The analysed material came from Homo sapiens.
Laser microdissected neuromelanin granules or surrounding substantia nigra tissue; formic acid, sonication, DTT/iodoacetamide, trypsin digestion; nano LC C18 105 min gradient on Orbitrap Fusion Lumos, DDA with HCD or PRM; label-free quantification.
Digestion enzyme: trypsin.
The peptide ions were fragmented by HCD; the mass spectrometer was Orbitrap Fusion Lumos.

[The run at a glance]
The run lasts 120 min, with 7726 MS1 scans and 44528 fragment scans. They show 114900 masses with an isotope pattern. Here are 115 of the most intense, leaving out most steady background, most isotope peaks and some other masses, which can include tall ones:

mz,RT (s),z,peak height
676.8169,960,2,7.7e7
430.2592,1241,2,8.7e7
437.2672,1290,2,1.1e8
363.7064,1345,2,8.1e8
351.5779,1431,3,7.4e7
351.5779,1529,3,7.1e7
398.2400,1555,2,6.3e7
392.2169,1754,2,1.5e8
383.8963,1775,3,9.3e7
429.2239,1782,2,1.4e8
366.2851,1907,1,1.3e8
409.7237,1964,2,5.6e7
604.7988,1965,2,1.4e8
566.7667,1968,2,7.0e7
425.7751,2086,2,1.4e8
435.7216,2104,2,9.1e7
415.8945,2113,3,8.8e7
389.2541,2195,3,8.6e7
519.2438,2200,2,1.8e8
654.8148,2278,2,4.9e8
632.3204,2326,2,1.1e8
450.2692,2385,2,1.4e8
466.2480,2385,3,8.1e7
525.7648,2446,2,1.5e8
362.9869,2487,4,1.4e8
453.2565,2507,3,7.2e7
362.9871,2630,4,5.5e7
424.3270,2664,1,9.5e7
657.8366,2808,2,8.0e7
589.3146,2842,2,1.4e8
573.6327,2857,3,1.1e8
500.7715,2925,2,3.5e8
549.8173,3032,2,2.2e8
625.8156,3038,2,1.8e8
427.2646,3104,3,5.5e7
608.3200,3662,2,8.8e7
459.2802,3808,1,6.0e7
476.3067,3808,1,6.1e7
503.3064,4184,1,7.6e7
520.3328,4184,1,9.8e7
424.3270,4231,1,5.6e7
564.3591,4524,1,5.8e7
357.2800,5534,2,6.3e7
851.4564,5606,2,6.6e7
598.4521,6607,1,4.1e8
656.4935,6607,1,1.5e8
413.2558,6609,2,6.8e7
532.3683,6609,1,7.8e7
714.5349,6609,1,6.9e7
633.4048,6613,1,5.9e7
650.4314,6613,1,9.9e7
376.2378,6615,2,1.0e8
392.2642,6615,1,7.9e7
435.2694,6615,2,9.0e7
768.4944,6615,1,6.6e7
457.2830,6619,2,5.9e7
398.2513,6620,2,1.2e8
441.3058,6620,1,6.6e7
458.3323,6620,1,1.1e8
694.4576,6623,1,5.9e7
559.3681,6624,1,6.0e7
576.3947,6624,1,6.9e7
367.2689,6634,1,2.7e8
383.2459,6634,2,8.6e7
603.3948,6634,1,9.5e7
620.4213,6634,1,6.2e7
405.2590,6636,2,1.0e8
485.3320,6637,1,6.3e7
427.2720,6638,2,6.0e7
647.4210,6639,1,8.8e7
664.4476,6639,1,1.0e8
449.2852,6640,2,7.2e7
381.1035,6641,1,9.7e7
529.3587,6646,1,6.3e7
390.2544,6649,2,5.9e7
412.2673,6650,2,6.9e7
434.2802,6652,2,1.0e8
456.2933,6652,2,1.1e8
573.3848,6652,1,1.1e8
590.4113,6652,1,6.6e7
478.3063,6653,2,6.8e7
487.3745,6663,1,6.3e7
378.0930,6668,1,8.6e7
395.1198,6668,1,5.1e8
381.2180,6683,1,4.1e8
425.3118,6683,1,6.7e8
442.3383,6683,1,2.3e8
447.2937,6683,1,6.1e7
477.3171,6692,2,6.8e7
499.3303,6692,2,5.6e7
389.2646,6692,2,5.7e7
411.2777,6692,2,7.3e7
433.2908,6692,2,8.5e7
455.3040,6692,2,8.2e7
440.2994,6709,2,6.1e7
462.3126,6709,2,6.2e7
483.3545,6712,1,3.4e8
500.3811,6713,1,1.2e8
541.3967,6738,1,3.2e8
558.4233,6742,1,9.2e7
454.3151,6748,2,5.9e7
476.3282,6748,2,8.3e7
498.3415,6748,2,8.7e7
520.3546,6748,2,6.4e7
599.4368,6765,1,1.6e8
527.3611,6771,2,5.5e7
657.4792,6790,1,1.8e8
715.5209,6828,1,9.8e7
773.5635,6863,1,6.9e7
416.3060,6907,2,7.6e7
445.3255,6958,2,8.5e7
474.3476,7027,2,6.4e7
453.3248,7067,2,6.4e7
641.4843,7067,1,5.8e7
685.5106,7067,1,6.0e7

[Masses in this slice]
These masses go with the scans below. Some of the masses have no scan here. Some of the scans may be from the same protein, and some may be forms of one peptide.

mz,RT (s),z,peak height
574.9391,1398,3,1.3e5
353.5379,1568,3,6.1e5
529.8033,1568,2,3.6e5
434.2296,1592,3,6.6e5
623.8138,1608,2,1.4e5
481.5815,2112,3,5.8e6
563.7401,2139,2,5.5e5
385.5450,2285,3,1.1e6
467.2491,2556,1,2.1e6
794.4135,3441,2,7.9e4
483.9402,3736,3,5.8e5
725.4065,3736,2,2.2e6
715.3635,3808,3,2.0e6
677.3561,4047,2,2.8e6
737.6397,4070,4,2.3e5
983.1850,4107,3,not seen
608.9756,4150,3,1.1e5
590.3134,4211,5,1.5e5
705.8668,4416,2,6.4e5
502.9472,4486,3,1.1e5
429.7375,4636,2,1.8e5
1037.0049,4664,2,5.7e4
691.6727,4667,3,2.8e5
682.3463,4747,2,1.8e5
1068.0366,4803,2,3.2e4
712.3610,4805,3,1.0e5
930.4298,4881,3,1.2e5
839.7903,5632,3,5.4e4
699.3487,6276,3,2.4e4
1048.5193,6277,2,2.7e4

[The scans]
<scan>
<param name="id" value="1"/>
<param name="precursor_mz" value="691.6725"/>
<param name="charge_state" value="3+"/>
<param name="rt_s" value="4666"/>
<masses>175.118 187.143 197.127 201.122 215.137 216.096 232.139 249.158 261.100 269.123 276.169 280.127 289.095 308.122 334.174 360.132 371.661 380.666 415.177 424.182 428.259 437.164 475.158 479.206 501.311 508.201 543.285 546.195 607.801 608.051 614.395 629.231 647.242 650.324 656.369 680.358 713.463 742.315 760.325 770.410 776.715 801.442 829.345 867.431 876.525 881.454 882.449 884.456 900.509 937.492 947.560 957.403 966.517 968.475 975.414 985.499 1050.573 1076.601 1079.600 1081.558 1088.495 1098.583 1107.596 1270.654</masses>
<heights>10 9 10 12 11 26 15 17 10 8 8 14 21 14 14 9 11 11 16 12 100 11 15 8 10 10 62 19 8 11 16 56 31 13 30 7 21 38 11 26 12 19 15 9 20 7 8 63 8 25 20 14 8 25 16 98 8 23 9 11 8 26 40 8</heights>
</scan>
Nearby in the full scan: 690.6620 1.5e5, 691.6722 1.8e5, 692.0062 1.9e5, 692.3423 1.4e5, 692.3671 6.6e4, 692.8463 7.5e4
Peak labels: y1 at 175.118, y2 at 232.139, y4 at 428.259, y5 at 543.285, y6 at 656.369, y7 at 770.410, y8 at 884.456, y9 at 985.499, y10 at 1098.583, b2 at 289.095, b3 at 360.132, b4 at 475.158, b5 at 546.195, b6 at 647.242, b7 at 760.325, b9 at 975.414, b10 at 1088.495, y8-NH3 at 867.431, y9-NH3 at 968.475, y10-NH3 at 1081.558, b6-H2O at 629.231, b7-H2O at 742.315, b8-H2O at 829.345, b9-H2O at 957.403, a2 at 261.100, int TL-CO at 187.143, int PV at 197.127, int LS at 201.122, int TL at 215.137, int SQ at 216.096
Putative peptide: (cam)-AC(cam)ADATLSQITNNIDPVGR
Certainty: fairly high, 85%

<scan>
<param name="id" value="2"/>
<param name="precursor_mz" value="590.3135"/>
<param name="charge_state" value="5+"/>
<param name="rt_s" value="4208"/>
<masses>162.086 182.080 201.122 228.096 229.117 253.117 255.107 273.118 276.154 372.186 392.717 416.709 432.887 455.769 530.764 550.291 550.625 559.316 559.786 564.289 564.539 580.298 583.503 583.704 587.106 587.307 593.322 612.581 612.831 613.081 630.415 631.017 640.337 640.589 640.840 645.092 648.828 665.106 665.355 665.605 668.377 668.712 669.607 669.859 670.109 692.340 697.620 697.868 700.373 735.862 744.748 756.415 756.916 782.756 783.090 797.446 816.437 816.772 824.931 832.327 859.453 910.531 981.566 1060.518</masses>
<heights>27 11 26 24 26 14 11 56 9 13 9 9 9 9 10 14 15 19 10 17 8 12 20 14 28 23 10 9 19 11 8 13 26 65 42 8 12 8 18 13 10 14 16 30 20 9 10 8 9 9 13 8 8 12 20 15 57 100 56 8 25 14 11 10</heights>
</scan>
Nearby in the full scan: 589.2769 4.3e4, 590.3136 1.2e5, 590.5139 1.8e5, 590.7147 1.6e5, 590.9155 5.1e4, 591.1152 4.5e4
Peak labels: y2 at 276.154, y7++ at 416.709, y9 at 1060.518, y9++ at 530.764, y10++ at 580.298, y11++ at 648.828, y11+++ at 432.887, y15++ at 824.931, y15+++ at 550.291, y18+++ at 668.377, y21+++ at 782.756, y22+++ at 816.437, y23+++ at 859.453, b2 at 273.118, b3 at 372.186, b7 at 832.327, b2-H2O at 255.107, y15+++ iso1 at 550.625, y18+++ iso1 at 668.712, y21+++ iso1 at 783.090, y22+++ iso1 at 816.772
Putative peptide: (cam)-SQVETDDLILKPGVVHVIDVDRGEEK
Certainty: low, 40%

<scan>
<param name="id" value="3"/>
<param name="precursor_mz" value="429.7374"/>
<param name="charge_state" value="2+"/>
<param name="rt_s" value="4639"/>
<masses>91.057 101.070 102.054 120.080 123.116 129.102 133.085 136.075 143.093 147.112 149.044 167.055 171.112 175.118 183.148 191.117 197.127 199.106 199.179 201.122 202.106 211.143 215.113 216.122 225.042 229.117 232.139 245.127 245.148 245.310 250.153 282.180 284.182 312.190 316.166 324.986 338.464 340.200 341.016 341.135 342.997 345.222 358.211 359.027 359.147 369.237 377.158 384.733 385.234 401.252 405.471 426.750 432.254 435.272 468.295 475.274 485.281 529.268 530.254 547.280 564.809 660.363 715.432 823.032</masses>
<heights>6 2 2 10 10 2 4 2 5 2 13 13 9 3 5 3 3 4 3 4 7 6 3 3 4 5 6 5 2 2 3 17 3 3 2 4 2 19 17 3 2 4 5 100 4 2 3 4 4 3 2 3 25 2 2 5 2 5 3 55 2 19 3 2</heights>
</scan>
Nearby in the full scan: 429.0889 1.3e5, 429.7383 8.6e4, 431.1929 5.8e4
Peak labels: y1 at 147.112, y3 at 432.254, y4 at 547.280, y5 at 660.363, b2 at 199.106, b3 at 312.190, y1-H2O at 129.102, y4-H2O at 529.268, y4-NH3 at 530.254, a2 at 171.112, Imm-E at 102.054
Putative peptide: TPLDREK
Certainty: fairly high, 85%

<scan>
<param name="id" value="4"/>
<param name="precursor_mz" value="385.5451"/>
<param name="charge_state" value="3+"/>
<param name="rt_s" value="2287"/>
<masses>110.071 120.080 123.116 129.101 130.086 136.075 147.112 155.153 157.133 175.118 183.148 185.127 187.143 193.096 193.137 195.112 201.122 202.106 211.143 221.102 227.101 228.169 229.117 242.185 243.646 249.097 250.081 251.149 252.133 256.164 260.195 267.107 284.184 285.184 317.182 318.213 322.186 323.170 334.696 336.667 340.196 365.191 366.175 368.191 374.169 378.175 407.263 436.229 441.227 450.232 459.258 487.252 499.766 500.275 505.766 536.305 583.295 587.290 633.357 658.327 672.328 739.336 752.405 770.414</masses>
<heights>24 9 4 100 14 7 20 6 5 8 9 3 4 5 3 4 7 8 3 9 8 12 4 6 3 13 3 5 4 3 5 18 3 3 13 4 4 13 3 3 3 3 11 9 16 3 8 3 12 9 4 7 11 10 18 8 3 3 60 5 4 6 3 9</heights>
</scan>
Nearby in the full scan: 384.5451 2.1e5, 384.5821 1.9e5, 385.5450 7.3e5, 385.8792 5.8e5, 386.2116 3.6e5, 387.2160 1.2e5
Peak labels: y1 at 147.112, y2 at 260.195, y3 at 407.263, y4 at 536.305, y5 at 633.357, y5++ at 317.182, y6 at 770.414, y7++ at 450.232, y8++ at 499.766, b2 at 256.164, y1-NH3 at 130.086, y2-H2O at 242.185, y6-H2O at 752.405, y7-H2O++ at 441.227, a1 at 129.101, a2 at 228.169, int VE-CO at 201.122, int PE at 227.101, int VE at 229.117, int EH-H2O at 249.097, int EH at 267.107, int VEH at 366.175, int PEF at 374.169, int PEFL at 487.252, Imm-H at 110.071, Imm-F at 120.080
Putative peptide: (cam)-VVEHPEFLK
Certainty: fairly high, 90%

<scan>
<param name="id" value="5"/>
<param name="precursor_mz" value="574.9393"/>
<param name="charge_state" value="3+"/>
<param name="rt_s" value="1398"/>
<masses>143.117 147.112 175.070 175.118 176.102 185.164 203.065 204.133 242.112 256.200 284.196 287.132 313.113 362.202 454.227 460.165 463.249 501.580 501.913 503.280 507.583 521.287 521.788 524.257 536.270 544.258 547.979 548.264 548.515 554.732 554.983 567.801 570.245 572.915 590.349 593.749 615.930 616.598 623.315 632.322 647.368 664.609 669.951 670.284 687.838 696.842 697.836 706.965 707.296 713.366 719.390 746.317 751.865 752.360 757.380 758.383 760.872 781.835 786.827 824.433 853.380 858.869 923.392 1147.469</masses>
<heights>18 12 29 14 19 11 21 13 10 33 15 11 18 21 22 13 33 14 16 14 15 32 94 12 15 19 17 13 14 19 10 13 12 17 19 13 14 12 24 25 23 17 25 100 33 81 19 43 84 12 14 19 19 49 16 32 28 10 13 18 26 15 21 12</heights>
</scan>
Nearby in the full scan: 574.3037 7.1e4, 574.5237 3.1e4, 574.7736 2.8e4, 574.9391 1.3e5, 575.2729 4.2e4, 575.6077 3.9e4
Peak labels: no ion series assigned
Putative peptide: unassigned

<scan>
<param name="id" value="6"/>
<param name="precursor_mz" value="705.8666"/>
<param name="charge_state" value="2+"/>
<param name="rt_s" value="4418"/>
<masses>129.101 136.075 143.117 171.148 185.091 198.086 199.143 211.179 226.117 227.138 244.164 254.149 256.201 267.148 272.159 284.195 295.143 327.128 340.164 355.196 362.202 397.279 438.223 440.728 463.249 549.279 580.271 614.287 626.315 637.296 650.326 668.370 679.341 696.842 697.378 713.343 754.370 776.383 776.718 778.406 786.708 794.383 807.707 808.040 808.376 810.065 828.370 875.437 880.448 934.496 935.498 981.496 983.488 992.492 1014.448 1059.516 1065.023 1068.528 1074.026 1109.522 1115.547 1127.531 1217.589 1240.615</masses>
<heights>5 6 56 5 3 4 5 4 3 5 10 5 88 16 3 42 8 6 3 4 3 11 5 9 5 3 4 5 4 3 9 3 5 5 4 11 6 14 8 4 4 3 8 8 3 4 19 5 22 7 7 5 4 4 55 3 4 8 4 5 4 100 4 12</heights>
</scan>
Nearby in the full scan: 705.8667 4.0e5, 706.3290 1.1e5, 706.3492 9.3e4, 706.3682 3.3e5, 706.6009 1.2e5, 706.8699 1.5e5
Peak labels: y3 at 362.202, y4 at 463.249, y5 at 626.315, y6 at 713.343, y7 at 828.370, y8 at 1014.448, y9 at 1127.531, y10 at 1240.615, b2 at 284.195, b3 at 397.279, y1-H2O at 129.101, y9-H2O at 1109.522, a1 at 143.117, a2 at 256.201, Imm-Y at 136.075
Putative peptide: (cam)-LIIWDSYTTNK
Certainty: medium, 75%

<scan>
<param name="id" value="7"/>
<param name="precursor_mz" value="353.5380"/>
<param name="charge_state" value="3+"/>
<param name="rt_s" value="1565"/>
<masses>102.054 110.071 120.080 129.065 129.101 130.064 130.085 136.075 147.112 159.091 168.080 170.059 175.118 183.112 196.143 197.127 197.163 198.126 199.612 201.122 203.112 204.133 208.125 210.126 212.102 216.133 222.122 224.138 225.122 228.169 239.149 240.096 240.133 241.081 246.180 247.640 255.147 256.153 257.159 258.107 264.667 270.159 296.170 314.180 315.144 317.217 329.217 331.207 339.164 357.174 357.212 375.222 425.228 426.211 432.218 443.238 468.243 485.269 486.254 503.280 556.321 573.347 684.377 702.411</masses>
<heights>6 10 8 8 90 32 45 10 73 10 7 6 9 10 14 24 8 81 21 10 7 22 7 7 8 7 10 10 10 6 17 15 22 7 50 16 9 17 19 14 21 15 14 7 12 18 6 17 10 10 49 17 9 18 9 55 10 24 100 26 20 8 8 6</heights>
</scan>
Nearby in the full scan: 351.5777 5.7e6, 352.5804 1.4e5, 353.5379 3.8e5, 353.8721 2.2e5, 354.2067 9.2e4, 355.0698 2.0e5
Peak labels: y1 at 147.112, y2 at 246.180, y3 at 375.222, y4 at 503.280, b2 at 257.159, b3 at 443.238, b3++ at 222.122, b4 at 556.321, b5 at 684.377, y1-H2O at 129.101, y1-NH3 at 130.085, y2-H2O at 228.169, y3-H2O at 357.212, y4-H2O at 485.269, y4-NH3 at 486.254, b2-H2O at 239.149, b2-NH3 at 240.133, b2-H2O++ at 120.080, b3-H2O at 425.228, b3-NH3 at 426.211, int QE-H2O at 240.096, int QE at 258.107, int QW at 315.144, int QEV-H2O at 339.164, int QEV at 357.174, Imm-E at 102.054, Imm-W at 159.091
Putative peptide: KQWLQEVK
Certainty: high, 99%

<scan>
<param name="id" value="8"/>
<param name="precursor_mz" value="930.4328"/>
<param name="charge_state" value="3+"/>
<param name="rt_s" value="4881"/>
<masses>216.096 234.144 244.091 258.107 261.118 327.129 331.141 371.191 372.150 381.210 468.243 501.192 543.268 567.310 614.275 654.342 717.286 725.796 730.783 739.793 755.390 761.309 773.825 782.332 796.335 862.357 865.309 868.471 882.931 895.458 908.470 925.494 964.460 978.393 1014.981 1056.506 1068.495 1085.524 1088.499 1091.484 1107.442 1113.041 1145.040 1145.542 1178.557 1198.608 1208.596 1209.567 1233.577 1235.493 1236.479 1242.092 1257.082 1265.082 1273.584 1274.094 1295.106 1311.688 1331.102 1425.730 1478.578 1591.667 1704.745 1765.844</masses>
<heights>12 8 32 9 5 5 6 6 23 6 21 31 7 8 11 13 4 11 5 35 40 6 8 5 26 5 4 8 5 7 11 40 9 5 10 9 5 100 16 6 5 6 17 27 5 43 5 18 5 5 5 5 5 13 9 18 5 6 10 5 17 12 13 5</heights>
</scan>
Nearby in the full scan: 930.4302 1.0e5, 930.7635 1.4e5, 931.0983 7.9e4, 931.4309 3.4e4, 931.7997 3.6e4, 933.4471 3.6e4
Peak labels: y2 at 234.144, y3 at 381.210, y4 at 468.243, y5 at 567.310, y6 at 654.342, y7 at 755.390, y8 at 868.471, y9 at 925.494, y10 at 1085.524, y10++ at 543.268, y11 at 1198.608, y12 at 1311.688, y13 at 1425.730, y16++ at 882.931, y17++ at 964.460, y18++ at 1014.981, y19++ at 1088.499, y20++ at 1145.040, y21++ at 1209.567, y22++ at 1273.584, y23++ at 1331.102, b2 at 244.091, b3 at 372.150, b4 at 501.192, b5 at 614.275, b6 at 761.309, b7 at 862.357, b12 at 1478.578, b12++ at 739.793, b13 at 1591.667, b13++ at 796.335, b14 at 1704.745, y9-NH3 at 908.470, y10-NH3 at 1068.495, y19-CH4SO++ at 1056.506, y20-CH4SO++ at 1113.041, y22-NH3++ at 1265.082, b12-H2O++ at 730.783, a2 at 216.096, int QE at 258.107, int IC(cam)G at 331.141, int QEL at 371.191, y20++ iso1 at 1145.542, y22++ iso1 at 1274.094
Putative peptide: (cam)-ADQELM(ox)TYSHDNIIC(cam)GITSVSFSK
Certainty: low, 55%
Could also be: AD(cam)QELM(ox)TYSHDNIIC(cam)GITSVSFSK - very low, 15%
Too few site-determining ions to place the modification firmly.

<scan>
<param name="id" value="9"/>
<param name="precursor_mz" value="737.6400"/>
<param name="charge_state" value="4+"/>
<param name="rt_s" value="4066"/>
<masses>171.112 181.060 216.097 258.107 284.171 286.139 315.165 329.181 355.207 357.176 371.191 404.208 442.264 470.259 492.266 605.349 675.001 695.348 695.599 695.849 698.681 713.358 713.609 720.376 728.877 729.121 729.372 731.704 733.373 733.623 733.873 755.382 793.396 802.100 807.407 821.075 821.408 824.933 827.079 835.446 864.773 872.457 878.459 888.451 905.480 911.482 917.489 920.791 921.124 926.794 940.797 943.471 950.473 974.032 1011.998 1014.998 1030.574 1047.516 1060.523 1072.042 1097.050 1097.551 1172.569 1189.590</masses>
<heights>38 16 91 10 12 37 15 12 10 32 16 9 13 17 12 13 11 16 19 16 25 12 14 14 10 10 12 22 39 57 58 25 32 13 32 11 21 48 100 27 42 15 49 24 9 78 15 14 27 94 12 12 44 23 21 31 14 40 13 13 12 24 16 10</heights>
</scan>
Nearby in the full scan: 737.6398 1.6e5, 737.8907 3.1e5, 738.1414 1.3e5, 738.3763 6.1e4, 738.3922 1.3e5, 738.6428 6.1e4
Peak labels: y9 at 1060.523, y15++ at 824.933, y16++ at 917.489, y17++ at 974.032, y18++ at 1030.574, y22+++ at 835.446, y23+++ at 878.459, y24+++ at 911.482, b2 at 216.097, b3 at 315.165, p-NH3++++ at 733.373, int QVE at 357.176, p-NH3++++ iso1 at 733.623, p-NH3++++ iso2 at 733.873
Putative peptide: SQVETDDLILK(cam)PGVVHVIDVDRGEEK
Certainty: low, 40%

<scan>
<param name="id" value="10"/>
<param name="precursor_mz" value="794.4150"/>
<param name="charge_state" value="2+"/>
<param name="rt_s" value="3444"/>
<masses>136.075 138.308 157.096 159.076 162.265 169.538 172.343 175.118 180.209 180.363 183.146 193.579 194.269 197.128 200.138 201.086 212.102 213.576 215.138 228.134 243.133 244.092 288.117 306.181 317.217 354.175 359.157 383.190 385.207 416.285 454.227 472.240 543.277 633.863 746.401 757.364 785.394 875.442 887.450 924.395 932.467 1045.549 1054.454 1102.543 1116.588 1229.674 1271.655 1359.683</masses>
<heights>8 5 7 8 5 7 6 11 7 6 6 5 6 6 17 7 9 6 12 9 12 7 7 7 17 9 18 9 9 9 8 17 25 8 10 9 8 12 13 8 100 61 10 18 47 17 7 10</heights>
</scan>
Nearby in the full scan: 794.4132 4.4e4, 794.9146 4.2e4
Peak labels: no ion series assigned
Putative peptide: no peptide assigned

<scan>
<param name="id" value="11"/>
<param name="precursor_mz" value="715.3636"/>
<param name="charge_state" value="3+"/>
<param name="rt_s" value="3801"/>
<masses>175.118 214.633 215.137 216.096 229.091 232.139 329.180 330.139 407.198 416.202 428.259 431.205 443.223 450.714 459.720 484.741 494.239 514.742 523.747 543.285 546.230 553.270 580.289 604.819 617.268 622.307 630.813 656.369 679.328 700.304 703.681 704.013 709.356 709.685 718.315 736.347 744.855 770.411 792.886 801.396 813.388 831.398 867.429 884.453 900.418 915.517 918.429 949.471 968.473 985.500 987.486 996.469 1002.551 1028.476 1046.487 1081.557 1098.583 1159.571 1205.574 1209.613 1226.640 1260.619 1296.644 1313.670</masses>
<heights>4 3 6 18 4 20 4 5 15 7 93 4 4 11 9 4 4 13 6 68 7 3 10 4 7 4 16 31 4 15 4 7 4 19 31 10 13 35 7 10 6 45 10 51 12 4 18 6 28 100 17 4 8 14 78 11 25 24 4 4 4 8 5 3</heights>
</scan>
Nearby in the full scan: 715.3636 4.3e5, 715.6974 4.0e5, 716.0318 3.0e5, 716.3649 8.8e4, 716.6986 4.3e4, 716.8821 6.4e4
Relative to scan 1, this peptide measures about 71.07 Da heavier. The peaks in common include scan 1's y2, y4, y5, y6, y7, y8, y9 and y10. Shifted by that mass: that scan's b3 to 431.205 (b4 here), b4 to 546.230 (b5 here), b5 to 617.268 (b6 here), b6 to 718.315 (b7 here), b7 to 831.398 (b8 here).
Peak labels: y1 at 175.118, y2 at 232.139, y4 at 428.259, y4++ at 214.633, y5 at 543.285, y6 at 656.369, y7 at 770.411, y8 at 884.453, y9 at 985.500, y10 at 1098.583, y11 at 1226.640, y12 at 1313.670, b4 at 431.205, b5 at 546.230, b6 at 617.268, b7 at 718.315, b8 at 831.398, b8++ at 416.202, b9 at 918.429, b9++ at 459.720, b10 at 1046.487, b10++ at 523.747, b11 at 1159.571, b11++ at 580.289, b12 at 1260.619, b12++ at 630.813, b14++ at 744.855, b15++ at 801.396, y8-NH3 at 867.429, y9-NH3 at 968.473, y9-NH3++ at 484.741, y10-NH3 at 1081.557, y11-NH3 at 1209.613, y11-H2O++ at 604.819, y12-NH3 at 1296.644, b7-H2O at 700.304, b8-H2O at 813.388, b8-H2O++ at 407.198, b9-H2O at 900.418, b9-H2O++ at 450.714, b10-H2O at 1028.476, b10-H2O++ at 514.742, b14-NH3++ at 736.347, b15-NH3++ at 792.886, p-H2O+++ at 709.356, p-NH3+++ at 709.685, int TL at 215.137, int SQ at 216.096, int NN at 229.091, int LSQ at 329.180, int TNN at 330.139, int ITNN at 443.223
Putative peptide: KAC(cam)ADATLSQITNNIDPVGR
Certainty: high, 99%

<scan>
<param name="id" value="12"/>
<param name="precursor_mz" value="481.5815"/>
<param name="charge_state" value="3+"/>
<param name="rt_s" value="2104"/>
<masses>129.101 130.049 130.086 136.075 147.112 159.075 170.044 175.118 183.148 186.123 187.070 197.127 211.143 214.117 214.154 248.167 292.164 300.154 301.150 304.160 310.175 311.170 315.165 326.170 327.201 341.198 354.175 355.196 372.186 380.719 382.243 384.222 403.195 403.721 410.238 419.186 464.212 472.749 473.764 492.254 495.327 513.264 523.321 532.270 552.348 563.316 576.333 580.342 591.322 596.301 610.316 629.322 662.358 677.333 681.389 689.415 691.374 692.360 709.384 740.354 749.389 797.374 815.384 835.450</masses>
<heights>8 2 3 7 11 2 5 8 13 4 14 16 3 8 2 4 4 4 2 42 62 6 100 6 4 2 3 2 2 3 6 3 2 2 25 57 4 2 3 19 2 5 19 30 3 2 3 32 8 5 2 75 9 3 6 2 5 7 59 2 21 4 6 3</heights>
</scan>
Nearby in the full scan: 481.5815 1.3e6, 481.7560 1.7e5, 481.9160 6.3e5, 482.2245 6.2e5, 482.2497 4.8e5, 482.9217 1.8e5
Peak labels: no ion series assigned
Putative peptide: unidentified

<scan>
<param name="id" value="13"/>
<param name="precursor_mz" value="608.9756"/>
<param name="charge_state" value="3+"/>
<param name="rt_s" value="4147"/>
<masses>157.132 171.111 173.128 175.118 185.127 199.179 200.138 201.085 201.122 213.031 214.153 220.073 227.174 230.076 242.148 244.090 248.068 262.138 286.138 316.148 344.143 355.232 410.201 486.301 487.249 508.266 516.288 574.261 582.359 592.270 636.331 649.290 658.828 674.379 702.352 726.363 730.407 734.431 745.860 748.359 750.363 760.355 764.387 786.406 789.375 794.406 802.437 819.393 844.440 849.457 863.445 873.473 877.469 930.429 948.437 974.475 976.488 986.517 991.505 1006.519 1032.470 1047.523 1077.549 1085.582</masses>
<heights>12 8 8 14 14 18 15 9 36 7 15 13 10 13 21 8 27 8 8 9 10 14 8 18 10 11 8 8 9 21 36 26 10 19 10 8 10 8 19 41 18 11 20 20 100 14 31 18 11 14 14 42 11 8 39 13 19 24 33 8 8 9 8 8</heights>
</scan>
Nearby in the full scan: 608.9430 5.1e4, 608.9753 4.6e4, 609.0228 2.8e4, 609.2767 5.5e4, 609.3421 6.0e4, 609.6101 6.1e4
Peak labels: y2 at 262.138, y6 at 636.331, y7 at 764.387, y8 at 877.469, y9 at 1006.519, y10 at 1077.549, b6 at 649.290, b7 at 748.359, b8 at 819.393, b8++ at 410.201, b9 at 948.437, b6-H2O++ at 316.148, b9-H2O at 930.429, int EGV at 286.138
Putative peptide: HPEEGVVAELQGFAVDK
Certainty: fairly high, 95%
Looks chimeric with: SC(cam)SSSC(cam)AVHDLIFWR, charge 3, m/z 608.94; its peaks: y1 at 175.118, b2 at 248.068, y3 at 508.266, y5 at 734.431, y6 at 849.457, y7 at 986.517, y8 at 1085.582

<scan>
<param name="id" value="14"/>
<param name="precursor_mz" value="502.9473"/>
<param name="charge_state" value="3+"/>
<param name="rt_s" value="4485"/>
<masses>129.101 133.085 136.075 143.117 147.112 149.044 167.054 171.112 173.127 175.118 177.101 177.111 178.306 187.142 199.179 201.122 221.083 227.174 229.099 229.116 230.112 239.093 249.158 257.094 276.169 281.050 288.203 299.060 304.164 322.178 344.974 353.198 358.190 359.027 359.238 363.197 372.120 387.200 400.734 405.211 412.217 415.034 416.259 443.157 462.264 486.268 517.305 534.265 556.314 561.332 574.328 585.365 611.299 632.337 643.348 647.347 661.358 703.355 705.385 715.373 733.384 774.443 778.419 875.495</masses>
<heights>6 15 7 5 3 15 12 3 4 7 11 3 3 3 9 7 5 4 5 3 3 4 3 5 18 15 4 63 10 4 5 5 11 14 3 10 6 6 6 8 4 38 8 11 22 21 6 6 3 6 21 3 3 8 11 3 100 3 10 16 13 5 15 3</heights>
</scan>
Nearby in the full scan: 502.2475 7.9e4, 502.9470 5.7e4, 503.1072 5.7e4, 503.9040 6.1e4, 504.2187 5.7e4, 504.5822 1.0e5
Peak labels: y1 at 175.118, y2 at 288.203, y3 at 359.238, y4 at 416.259, y5 at 517.305, y6 at 574.328, y7 at 661.358, y8 at 774.443, y9 at 875.495, b2 at 304.164, b3 at 405.211, b5 at 632.337, b6 at 733.384, y6-H2O at 556.314, y7-H2O at 643.348, y7-H2O++ at 322.178, b3-H2O at 387.200, b4-H2O at 486.268, b6-H2O at 715.373, a1 at 177.101, a2 at 276.169, a6 at 705.385, int VT-CO at 173.127, int VT at 201.122, int QT at 230.112
Putative peptide: (cam)-FVTVQTISGTGALR
Certainty: medium, 75%

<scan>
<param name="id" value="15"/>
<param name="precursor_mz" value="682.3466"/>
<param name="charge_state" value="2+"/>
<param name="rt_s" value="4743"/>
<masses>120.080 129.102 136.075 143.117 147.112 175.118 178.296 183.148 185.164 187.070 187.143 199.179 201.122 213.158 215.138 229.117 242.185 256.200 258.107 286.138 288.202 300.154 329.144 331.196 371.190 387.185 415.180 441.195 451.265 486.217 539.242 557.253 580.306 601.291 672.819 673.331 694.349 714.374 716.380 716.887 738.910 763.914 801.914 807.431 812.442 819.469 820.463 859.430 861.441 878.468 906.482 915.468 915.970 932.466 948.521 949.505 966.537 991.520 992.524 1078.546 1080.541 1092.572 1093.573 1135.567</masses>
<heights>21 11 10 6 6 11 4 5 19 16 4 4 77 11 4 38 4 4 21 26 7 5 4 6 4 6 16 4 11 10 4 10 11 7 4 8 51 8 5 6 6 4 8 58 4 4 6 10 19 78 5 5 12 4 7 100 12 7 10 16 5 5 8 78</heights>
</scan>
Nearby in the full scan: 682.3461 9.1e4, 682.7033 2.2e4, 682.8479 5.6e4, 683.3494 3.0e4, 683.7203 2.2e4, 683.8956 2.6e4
Peak labels: y1 at 175.118, y2 at 288.202, y3 at 451.265, y4 at 580.306, y5 at 694.349, y6 at 807.431, y7 at 878.468, y8 at 949.505, y9 at 1078.546, y10 at 1135.567, b2 at 229.117, b3 at 286.138, b4 at 415.180, b5 at 486.217, b6 at 557.253, y7-NH3 at 861.441, b6-H2O at 539.242, a2 at 201.122, a4 at 387.185, p-H2O++ at 673.331, int GE at 187.070, int GEA at 258.107, int LGE at 300.154, int GEAA at 329.144, int LGEA at 371.190, Imm-Y at 136.075
Putative peptide: DLGEAALNEYLR
Certainty: high, 99%

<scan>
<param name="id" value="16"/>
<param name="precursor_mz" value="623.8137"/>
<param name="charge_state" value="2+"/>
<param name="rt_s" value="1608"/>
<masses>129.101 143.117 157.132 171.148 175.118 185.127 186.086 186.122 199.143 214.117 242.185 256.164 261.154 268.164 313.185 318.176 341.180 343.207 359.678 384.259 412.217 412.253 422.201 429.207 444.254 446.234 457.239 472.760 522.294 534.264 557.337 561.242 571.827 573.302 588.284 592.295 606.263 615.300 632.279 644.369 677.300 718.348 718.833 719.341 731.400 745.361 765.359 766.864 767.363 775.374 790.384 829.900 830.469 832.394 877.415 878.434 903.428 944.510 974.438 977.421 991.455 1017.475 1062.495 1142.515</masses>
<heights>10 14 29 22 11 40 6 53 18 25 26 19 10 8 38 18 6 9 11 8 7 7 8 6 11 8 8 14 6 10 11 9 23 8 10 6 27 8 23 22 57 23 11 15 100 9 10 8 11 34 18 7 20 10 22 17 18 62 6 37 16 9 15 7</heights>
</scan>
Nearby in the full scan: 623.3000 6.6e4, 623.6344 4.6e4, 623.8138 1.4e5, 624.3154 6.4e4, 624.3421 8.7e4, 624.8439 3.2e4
Peak labels: y1 at 175.118, y8 at 877.415, b2 at 214.117, b3 at 313.185, a1 at 129.101, a2 at 186.122, p-NH3++ at 615.300
Putative peptide: (cam)-VGVGPGSVC(cam)TTR
Certainty: very low, 30%

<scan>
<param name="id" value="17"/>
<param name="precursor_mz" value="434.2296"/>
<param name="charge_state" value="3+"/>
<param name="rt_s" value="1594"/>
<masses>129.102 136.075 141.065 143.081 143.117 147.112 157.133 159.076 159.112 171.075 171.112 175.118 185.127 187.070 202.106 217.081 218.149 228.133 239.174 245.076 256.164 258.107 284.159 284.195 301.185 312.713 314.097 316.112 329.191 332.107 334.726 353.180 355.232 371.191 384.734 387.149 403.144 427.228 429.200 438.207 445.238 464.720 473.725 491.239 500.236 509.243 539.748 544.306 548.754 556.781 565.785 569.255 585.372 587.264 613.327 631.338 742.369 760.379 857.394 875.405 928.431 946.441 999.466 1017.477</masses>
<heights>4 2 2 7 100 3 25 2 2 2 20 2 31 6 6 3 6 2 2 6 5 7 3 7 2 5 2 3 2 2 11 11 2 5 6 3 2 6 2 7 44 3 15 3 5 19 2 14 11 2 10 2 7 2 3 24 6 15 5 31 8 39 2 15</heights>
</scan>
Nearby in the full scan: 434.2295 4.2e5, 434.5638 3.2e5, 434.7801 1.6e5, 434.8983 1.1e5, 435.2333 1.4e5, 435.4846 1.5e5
Peak labels: y1 at 175.118, y9 at 1017.477, y9++ at 509.243, y10++ at 565.785, b2 at 171.112, b3 at 284.195, y9-H2O at 999.466, y9-H2O++ at 500.236, y10-H2O++ at 556.781, a2 at 143.117, int GIG at 228.133
Putative peptide: AVIGIGIEEEDR
Certainty: medium, 65%

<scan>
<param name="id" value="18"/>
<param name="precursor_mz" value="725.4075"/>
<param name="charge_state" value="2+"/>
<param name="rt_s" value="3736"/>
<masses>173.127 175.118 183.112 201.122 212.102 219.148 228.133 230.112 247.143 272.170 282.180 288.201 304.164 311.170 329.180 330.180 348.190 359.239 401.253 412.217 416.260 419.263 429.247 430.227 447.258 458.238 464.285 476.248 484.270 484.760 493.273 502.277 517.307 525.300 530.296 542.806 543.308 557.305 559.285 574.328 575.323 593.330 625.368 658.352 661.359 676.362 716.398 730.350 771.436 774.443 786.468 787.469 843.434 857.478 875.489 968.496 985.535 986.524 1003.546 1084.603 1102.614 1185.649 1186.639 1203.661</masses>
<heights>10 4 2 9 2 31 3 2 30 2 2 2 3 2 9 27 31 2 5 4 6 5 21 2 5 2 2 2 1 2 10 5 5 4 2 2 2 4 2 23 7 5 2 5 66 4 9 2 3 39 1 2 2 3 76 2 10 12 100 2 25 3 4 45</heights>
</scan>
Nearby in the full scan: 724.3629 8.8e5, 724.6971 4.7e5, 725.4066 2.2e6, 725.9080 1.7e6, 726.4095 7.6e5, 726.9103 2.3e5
Peak labels: y1 at 175.118, y2 at 288.201, y3 at 359.239, y4 at 416.260, y5 at 517.307, y6 at 574.328, y7 at 661.359, y8 at 774.443, y9 at 875.489, y10 at 1003.546, y10++ at 502.277, y11 at 1102.614, y12 at 1203.661, b2 at 247.143, b3 at 348.190, b4 at 447.258, b6 at 676.362, y9-H2O at 857.478, y10-H2O at 985.535, y10-NH3 at 986.524, y10-H2O++ at 493.273, y11-H2O at 1084.603, y11-H2O++ at 542.806, y12-H2O at 1185.649, y12-NH3 at 1186.639, y12-H2O++ at 593.330, b3-H2O at 330.180, b4-H2O at 429.247, b5-H2O at 557.305, b6-H2O at 658.352, b7-H2O at 771.436, a2 at 219.148, a4 at 419.263, p-H2O++ at 716.398, int VT-CO at 173.127, int VT-H2O at 183.112, int VT at 201.122, int QT-H2O at 212.102, int VQ at 228.133, int QT at 230.112, int TVQ-H2O at 311.170, int TVQ at 329.180, int TVQT at 430.227, y11-H2O++ iso1 at 543.308
Putative peptide: FVTVQTISGTGALR
Certainty: high, 99%

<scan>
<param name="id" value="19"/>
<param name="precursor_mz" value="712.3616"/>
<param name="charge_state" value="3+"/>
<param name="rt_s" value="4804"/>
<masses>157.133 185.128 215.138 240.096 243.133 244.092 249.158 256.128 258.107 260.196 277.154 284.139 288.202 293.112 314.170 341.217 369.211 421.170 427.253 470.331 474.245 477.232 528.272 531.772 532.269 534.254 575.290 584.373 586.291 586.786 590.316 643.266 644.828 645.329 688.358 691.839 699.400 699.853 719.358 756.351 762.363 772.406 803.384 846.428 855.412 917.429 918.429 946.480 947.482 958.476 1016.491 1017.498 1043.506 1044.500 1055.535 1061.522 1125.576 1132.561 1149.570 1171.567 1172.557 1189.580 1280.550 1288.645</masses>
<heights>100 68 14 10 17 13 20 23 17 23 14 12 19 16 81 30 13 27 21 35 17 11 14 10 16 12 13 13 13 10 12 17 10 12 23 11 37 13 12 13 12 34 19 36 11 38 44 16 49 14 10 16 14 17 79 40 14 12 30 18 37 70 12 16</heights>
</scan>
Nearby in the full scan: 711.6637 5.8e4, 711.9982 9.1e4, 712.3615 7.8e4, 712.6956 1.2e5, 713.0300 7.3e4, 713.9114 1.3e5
Peak labels: y2 at 260.196, y4 at 470.331, y5 at 584.373, y6 at 699.400, y7 at 846.428, y8 at 947.482, y8++ at 474.245, y9 at 1061.522, y10 at 1132.561, y11 at 1189.580, y12 at 1288.645, y12++ at 644.828, b2 at 185.128, b3 at 314.170, b4 at 427.253, b5 at 590.316, b6 at 719.358, b8 at 946.480, y9-H2O at 1043.506, y9-NH3 at 1044.500, y11-NH3 at 1172.557, y11-H2O++ at 586.291, y11-NH3++ at 586.786, y13-H2O++ at 699.853, b11-NH3 at 1171.567, a2 at 157.133, int IE-CO at 215.138, int EQ-H2O at 240.096, int IE at 243.133, int IY-CO at 249.158, int EQ at 258.107, int IY at 277.154, int YE at 293.112, int YEQ at 421.170, int IYEQ at 534.254, y12++ iso1 at 645.329
Putative peptide: AIEIYEQVGANTM(ox)DNPLLK
Certainty: high, 99%
Looks chimeric with: DQQEAALVDM(ox)VNDGVEDLR, charge 3, m/z 711.66; its peaks: b2 at 244.092, y2 at 288.202, y4 at 532.269, b6 at 643.266, y6 at 688.358, b7 at 756.351, y7 at 803.384, b8 at 855.412, y8 at 917.429, y9 at 1016.491

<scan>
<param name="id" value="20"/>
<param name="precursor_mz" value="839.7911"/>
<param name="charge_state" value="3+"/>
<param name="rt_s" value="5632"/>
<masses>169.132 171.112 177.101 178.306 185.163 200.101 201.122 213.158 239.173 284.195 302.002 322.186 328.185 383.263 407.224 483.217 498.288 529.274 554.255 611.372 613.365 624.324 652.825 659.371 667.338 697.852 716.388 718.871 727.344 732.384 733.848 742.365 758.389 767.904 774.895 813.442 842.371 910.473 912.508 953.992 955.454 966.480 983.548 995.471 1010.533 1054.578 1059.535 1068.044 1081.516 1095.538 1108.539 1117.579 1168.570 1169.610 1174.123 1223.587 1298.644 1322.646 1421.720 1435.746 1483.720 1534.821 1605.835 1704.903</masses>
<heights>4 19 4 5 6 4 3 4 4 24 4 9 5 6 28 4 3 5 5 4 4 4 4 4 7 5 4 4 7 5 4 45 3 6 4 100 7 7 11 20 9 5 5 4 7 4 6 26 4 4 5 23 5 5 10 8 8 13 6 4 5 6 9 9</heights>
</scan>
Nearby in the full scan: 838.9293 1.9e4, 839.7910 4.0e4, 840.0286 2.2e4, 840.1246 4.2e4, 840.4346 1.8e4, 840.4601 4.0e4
Peak labels: y6 at 659.371, y7 at 716.388, y8 at 813.442, y8++ at 407.224, y9 at 912.508, y10 at 983.548, y11 at 1054.578, y12 at 1169.610, y13 at 1298.644, y15++ at 774.895, y18++ at 910.473, y19++ at 953.992, y20++ at 1010.533, y21++ at 1068.044, y22++ at 1117.579, y23++ at 1174.123, b2 at 171.112, b3 at 284.195, b4 at 383.263, b5 at 498.288, b6 at 611.372, b14++ at 732.384, b15++ at 767.904, b16 at 1605.835, b17 at 1704.903, y14-NH3++ at 697.852, y21-NH3++ at 1059.535, int VL-CO at 185.163, int AQ at 200.101, int LS at 201.122, int VL at 213.158, int LVD at 328.185, int PGAQE at 483.217, int PGAQEA at 554.255
Putative peptide: AVLVDLSGTLHIEDAAVPGAQEALK
Certainty: high, 99%

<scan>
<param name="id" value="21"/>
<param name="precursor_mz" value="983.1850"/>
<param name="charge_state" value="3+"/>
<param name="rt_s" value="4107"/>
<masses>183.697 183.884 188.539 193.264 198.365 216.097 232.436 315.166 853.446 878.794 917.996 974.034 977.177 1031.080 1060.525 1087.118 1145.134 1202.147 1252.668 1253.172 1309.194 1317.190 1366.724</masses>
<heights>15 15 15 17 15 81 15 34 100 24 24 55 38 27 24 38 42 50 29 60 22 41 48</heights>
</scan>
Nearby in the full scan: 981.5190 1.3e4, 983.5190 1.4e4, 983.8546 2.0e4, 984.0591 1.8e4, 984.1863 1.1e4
Peak labels: y9 at 1060.525, y15++ at 853.446, y17++ at 974.034, y19++ at 1087.118, y21++ at 1202.147, y22++ at 1252.668, y23++ at 1317.190, y24++ at 1366.724, b2 at 216.097, b3 at 315.166, p-H2O+++ at 977.177, y22++ iso1 at 1253.172
Putative peptide: SQVETDDLILKPGVVH(cam)VIDVDRGEEK
Certainty: very low, 35%

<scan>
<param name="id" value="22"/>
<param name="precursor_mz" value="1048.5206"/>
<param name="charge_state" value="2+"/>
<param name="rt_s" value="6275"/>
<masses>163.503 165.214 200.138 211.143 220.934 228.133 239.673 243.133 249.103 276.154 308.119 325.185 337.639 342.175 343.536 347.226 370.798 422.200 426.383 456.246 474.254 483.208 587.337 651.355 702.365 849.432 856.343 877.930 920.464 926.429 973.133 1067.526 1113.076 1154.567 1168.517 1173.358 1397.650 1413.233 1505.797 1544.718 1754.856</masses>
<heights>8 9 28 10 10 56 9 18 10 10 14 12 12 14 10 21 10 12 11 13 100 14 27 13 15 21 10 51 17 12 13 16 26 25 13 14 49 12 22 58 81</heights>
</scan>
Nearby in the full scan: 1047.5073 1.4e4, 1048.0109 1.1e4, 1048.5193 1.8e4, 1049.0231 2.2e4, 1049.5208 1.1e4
Peak labels: y2 at 276.154, y4 at 474.254, y5 at 587.337, y6 at 702.365, y7 at 849.432, y8 at 920.464, y9 at 1067.526, y10 at 1154.567, y12 at 1397.650, y13 at 1544.718, y15 at 1754.856, y15++ at 877.930, b2 at 228.133, b3 at 342.175, y4-H2O at 456.246, b4-NH3 at 422.200, a2 at 200.138, int PI at 211.143, int LNP at 325.185
Putative peptide: NLNPIFNESFAFDIPTEK
Certainty: high, 99%

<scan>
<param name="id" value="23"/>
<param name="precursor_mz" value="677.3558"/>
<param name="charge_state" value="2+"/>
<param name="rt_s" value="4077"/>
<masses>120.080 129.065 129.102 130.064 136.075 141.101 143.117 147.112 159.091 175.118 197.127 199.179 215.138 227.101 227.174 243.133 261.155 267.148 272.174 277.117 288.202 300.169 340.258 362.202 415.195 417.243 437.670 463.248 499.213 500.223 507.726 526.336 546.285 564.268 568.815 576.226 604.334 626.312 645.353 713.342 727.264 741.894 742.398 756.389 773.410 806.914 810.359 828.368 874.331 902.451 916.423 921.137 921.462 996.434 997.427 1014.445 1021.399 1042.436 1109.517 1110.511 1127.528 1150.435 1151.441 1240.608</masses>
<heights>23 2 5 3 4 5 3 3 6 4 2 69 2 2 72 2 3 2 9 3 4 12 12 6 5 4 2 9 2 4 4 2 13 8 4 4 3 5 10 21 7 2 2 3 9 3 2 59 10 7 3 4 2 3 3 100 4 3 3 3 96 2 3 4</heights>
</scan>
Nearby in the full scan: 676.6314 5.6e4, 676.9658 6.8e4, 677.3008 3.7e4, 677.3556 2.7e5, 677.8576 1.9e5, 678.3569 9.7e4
Peak labels: y1 at 147.112, y2 at 261.155, y3 at 362.202, y4 at 463.248, y5 at 626.312, y6 at 713.342, y7 at 828.368, y8 at 1014.445, y8++ at 507.726, y9 at 1127.528, y9++ at 564.268, y10 at 1240.608, b2 at 227.174, b3 at 340.258, b4 at 526.336, y1-H2O at 129.102, y7-H2O at 810.359, y8-H2O at 996.434, y8-NH3 at 997.427, y8-NH3++ at 499.213, y9-H2O at 1109.517, y9-NH3 at 1110.511, a2 at 199.179, int IW-CO at 272.174, int IW at 300.169, int IWD at 415.195, Imm-Y at 136.075, Imm-W at 159.091
Putative peptide: LIIWDSYTTNK
Certainty: high, 99%

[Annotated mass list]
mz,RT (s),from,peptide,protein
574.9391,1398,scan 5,unassigned,-
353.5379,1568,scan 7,KQWLQEVK,GOT2
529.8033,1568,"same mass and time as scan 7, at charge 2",KQWLQEVK,GOT2
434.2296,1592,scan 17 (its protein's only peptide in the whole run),AVIGIGIEEEDR (uncertain),"PRPF6, if the peptide is right (rests on one peptide)"
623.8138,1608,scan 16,(cam)-VGVGPGSVC(cam)TTR (only a guess),"GMPR, if the peptide is right"
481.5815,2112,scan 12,unassigned,-
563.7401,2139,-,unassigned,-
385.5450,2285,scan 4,(cam)-VVEHPEFLK,GSN
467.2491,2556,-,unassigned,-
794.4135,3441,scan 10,unassigned,-
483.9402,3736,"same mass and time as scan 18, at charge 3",FVTVQTISGTGALR,GOT2
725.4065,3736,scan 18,FVTVQTISGTGALR,GOT2
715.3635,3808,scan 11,KAC(cam)ADATLSQITNNIDPVGR,GNB1
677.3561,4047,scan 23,LIIWDSYTTNK,GNB1 (or a close relative)
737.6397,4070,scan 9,SQVETDDLILK(cam)PGVVHVIDVDRGEEK (only a guess),"AQP4, if the peptide is right"
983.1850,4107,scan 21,SQVETDDLILKPGVVH(cam)VIDVDRGEEK (only a guess),"AQP4, if the peptide is right"
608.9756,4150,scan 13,HPEEGVVAELQGFAVDK,CMTM5
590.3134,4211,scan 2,(cam)-SQVETDDLILKPGVVHVIDVDRGEEK (only a guess),"AQP4, if the peptide is right"
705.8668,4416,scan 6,(cam)-LIIWDSYTTNK (uncertain),"GNB1 (or a close relative), if the peptide is right"
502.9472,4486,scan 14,(cam)-FVTVQTISGTGALR (uncertain),"GOT2, if the peptide is right"
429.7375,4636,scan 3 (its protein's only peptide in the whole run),TPLDREK,PCDHGB4 (rests on one peptide)
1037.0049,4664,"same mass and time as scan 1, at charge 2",(cam)-AC(cam)ADATLSQITNNIDPVGR,GNB1
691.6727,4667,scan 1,(cam)-AC(cam)ADATLSQITNNIDPVGR,GNB1
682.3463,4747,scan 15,DLGEAALNEYLR,ALDH1L1
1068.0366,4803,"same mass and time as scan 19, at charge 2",AIEIYEQVGANTM(ox)DNPLLK,NAPB
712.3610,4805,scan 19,AIEIYEQVGANTM(ox)DNPLLK,NAPB
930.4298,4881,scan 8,(cam)-ADQELM(ox)TYSHDNIIC(cam)GITSVSFSK (uncertain),"GNB1, if the peptide is right"
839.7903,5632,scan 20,AVLVDLSGTLHIEDAAVPGAQEALK,HDHD2
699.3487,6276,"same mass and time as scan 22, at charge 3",NLNPIFNESFAFDIPTEK,SYT7 (or a close relative)
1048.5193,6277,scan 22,NLNPIFNESFAFDIPTEK,SYT7 (or a close relative)

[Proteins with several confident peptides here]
- Scans 1, 11 and 23: 3 peptides of Guanine nucleotide-binding protein G(I)/G(S)/G(T) subunit beta-1 (GNB1, P62873). These scans cover residues 23-42 and 79-89 of its 340 residues. 1 of the peptides could also come from a close relative. Scans 6 and 8 may belong here too.
- Scans 7 and 18: 2 peptides of Aspartate aminotransferase, mitochondrial (GOT2, P00505). These scans cover residues 126-139 and 338-345 of its 430 residues. Scan 14 may belong here too.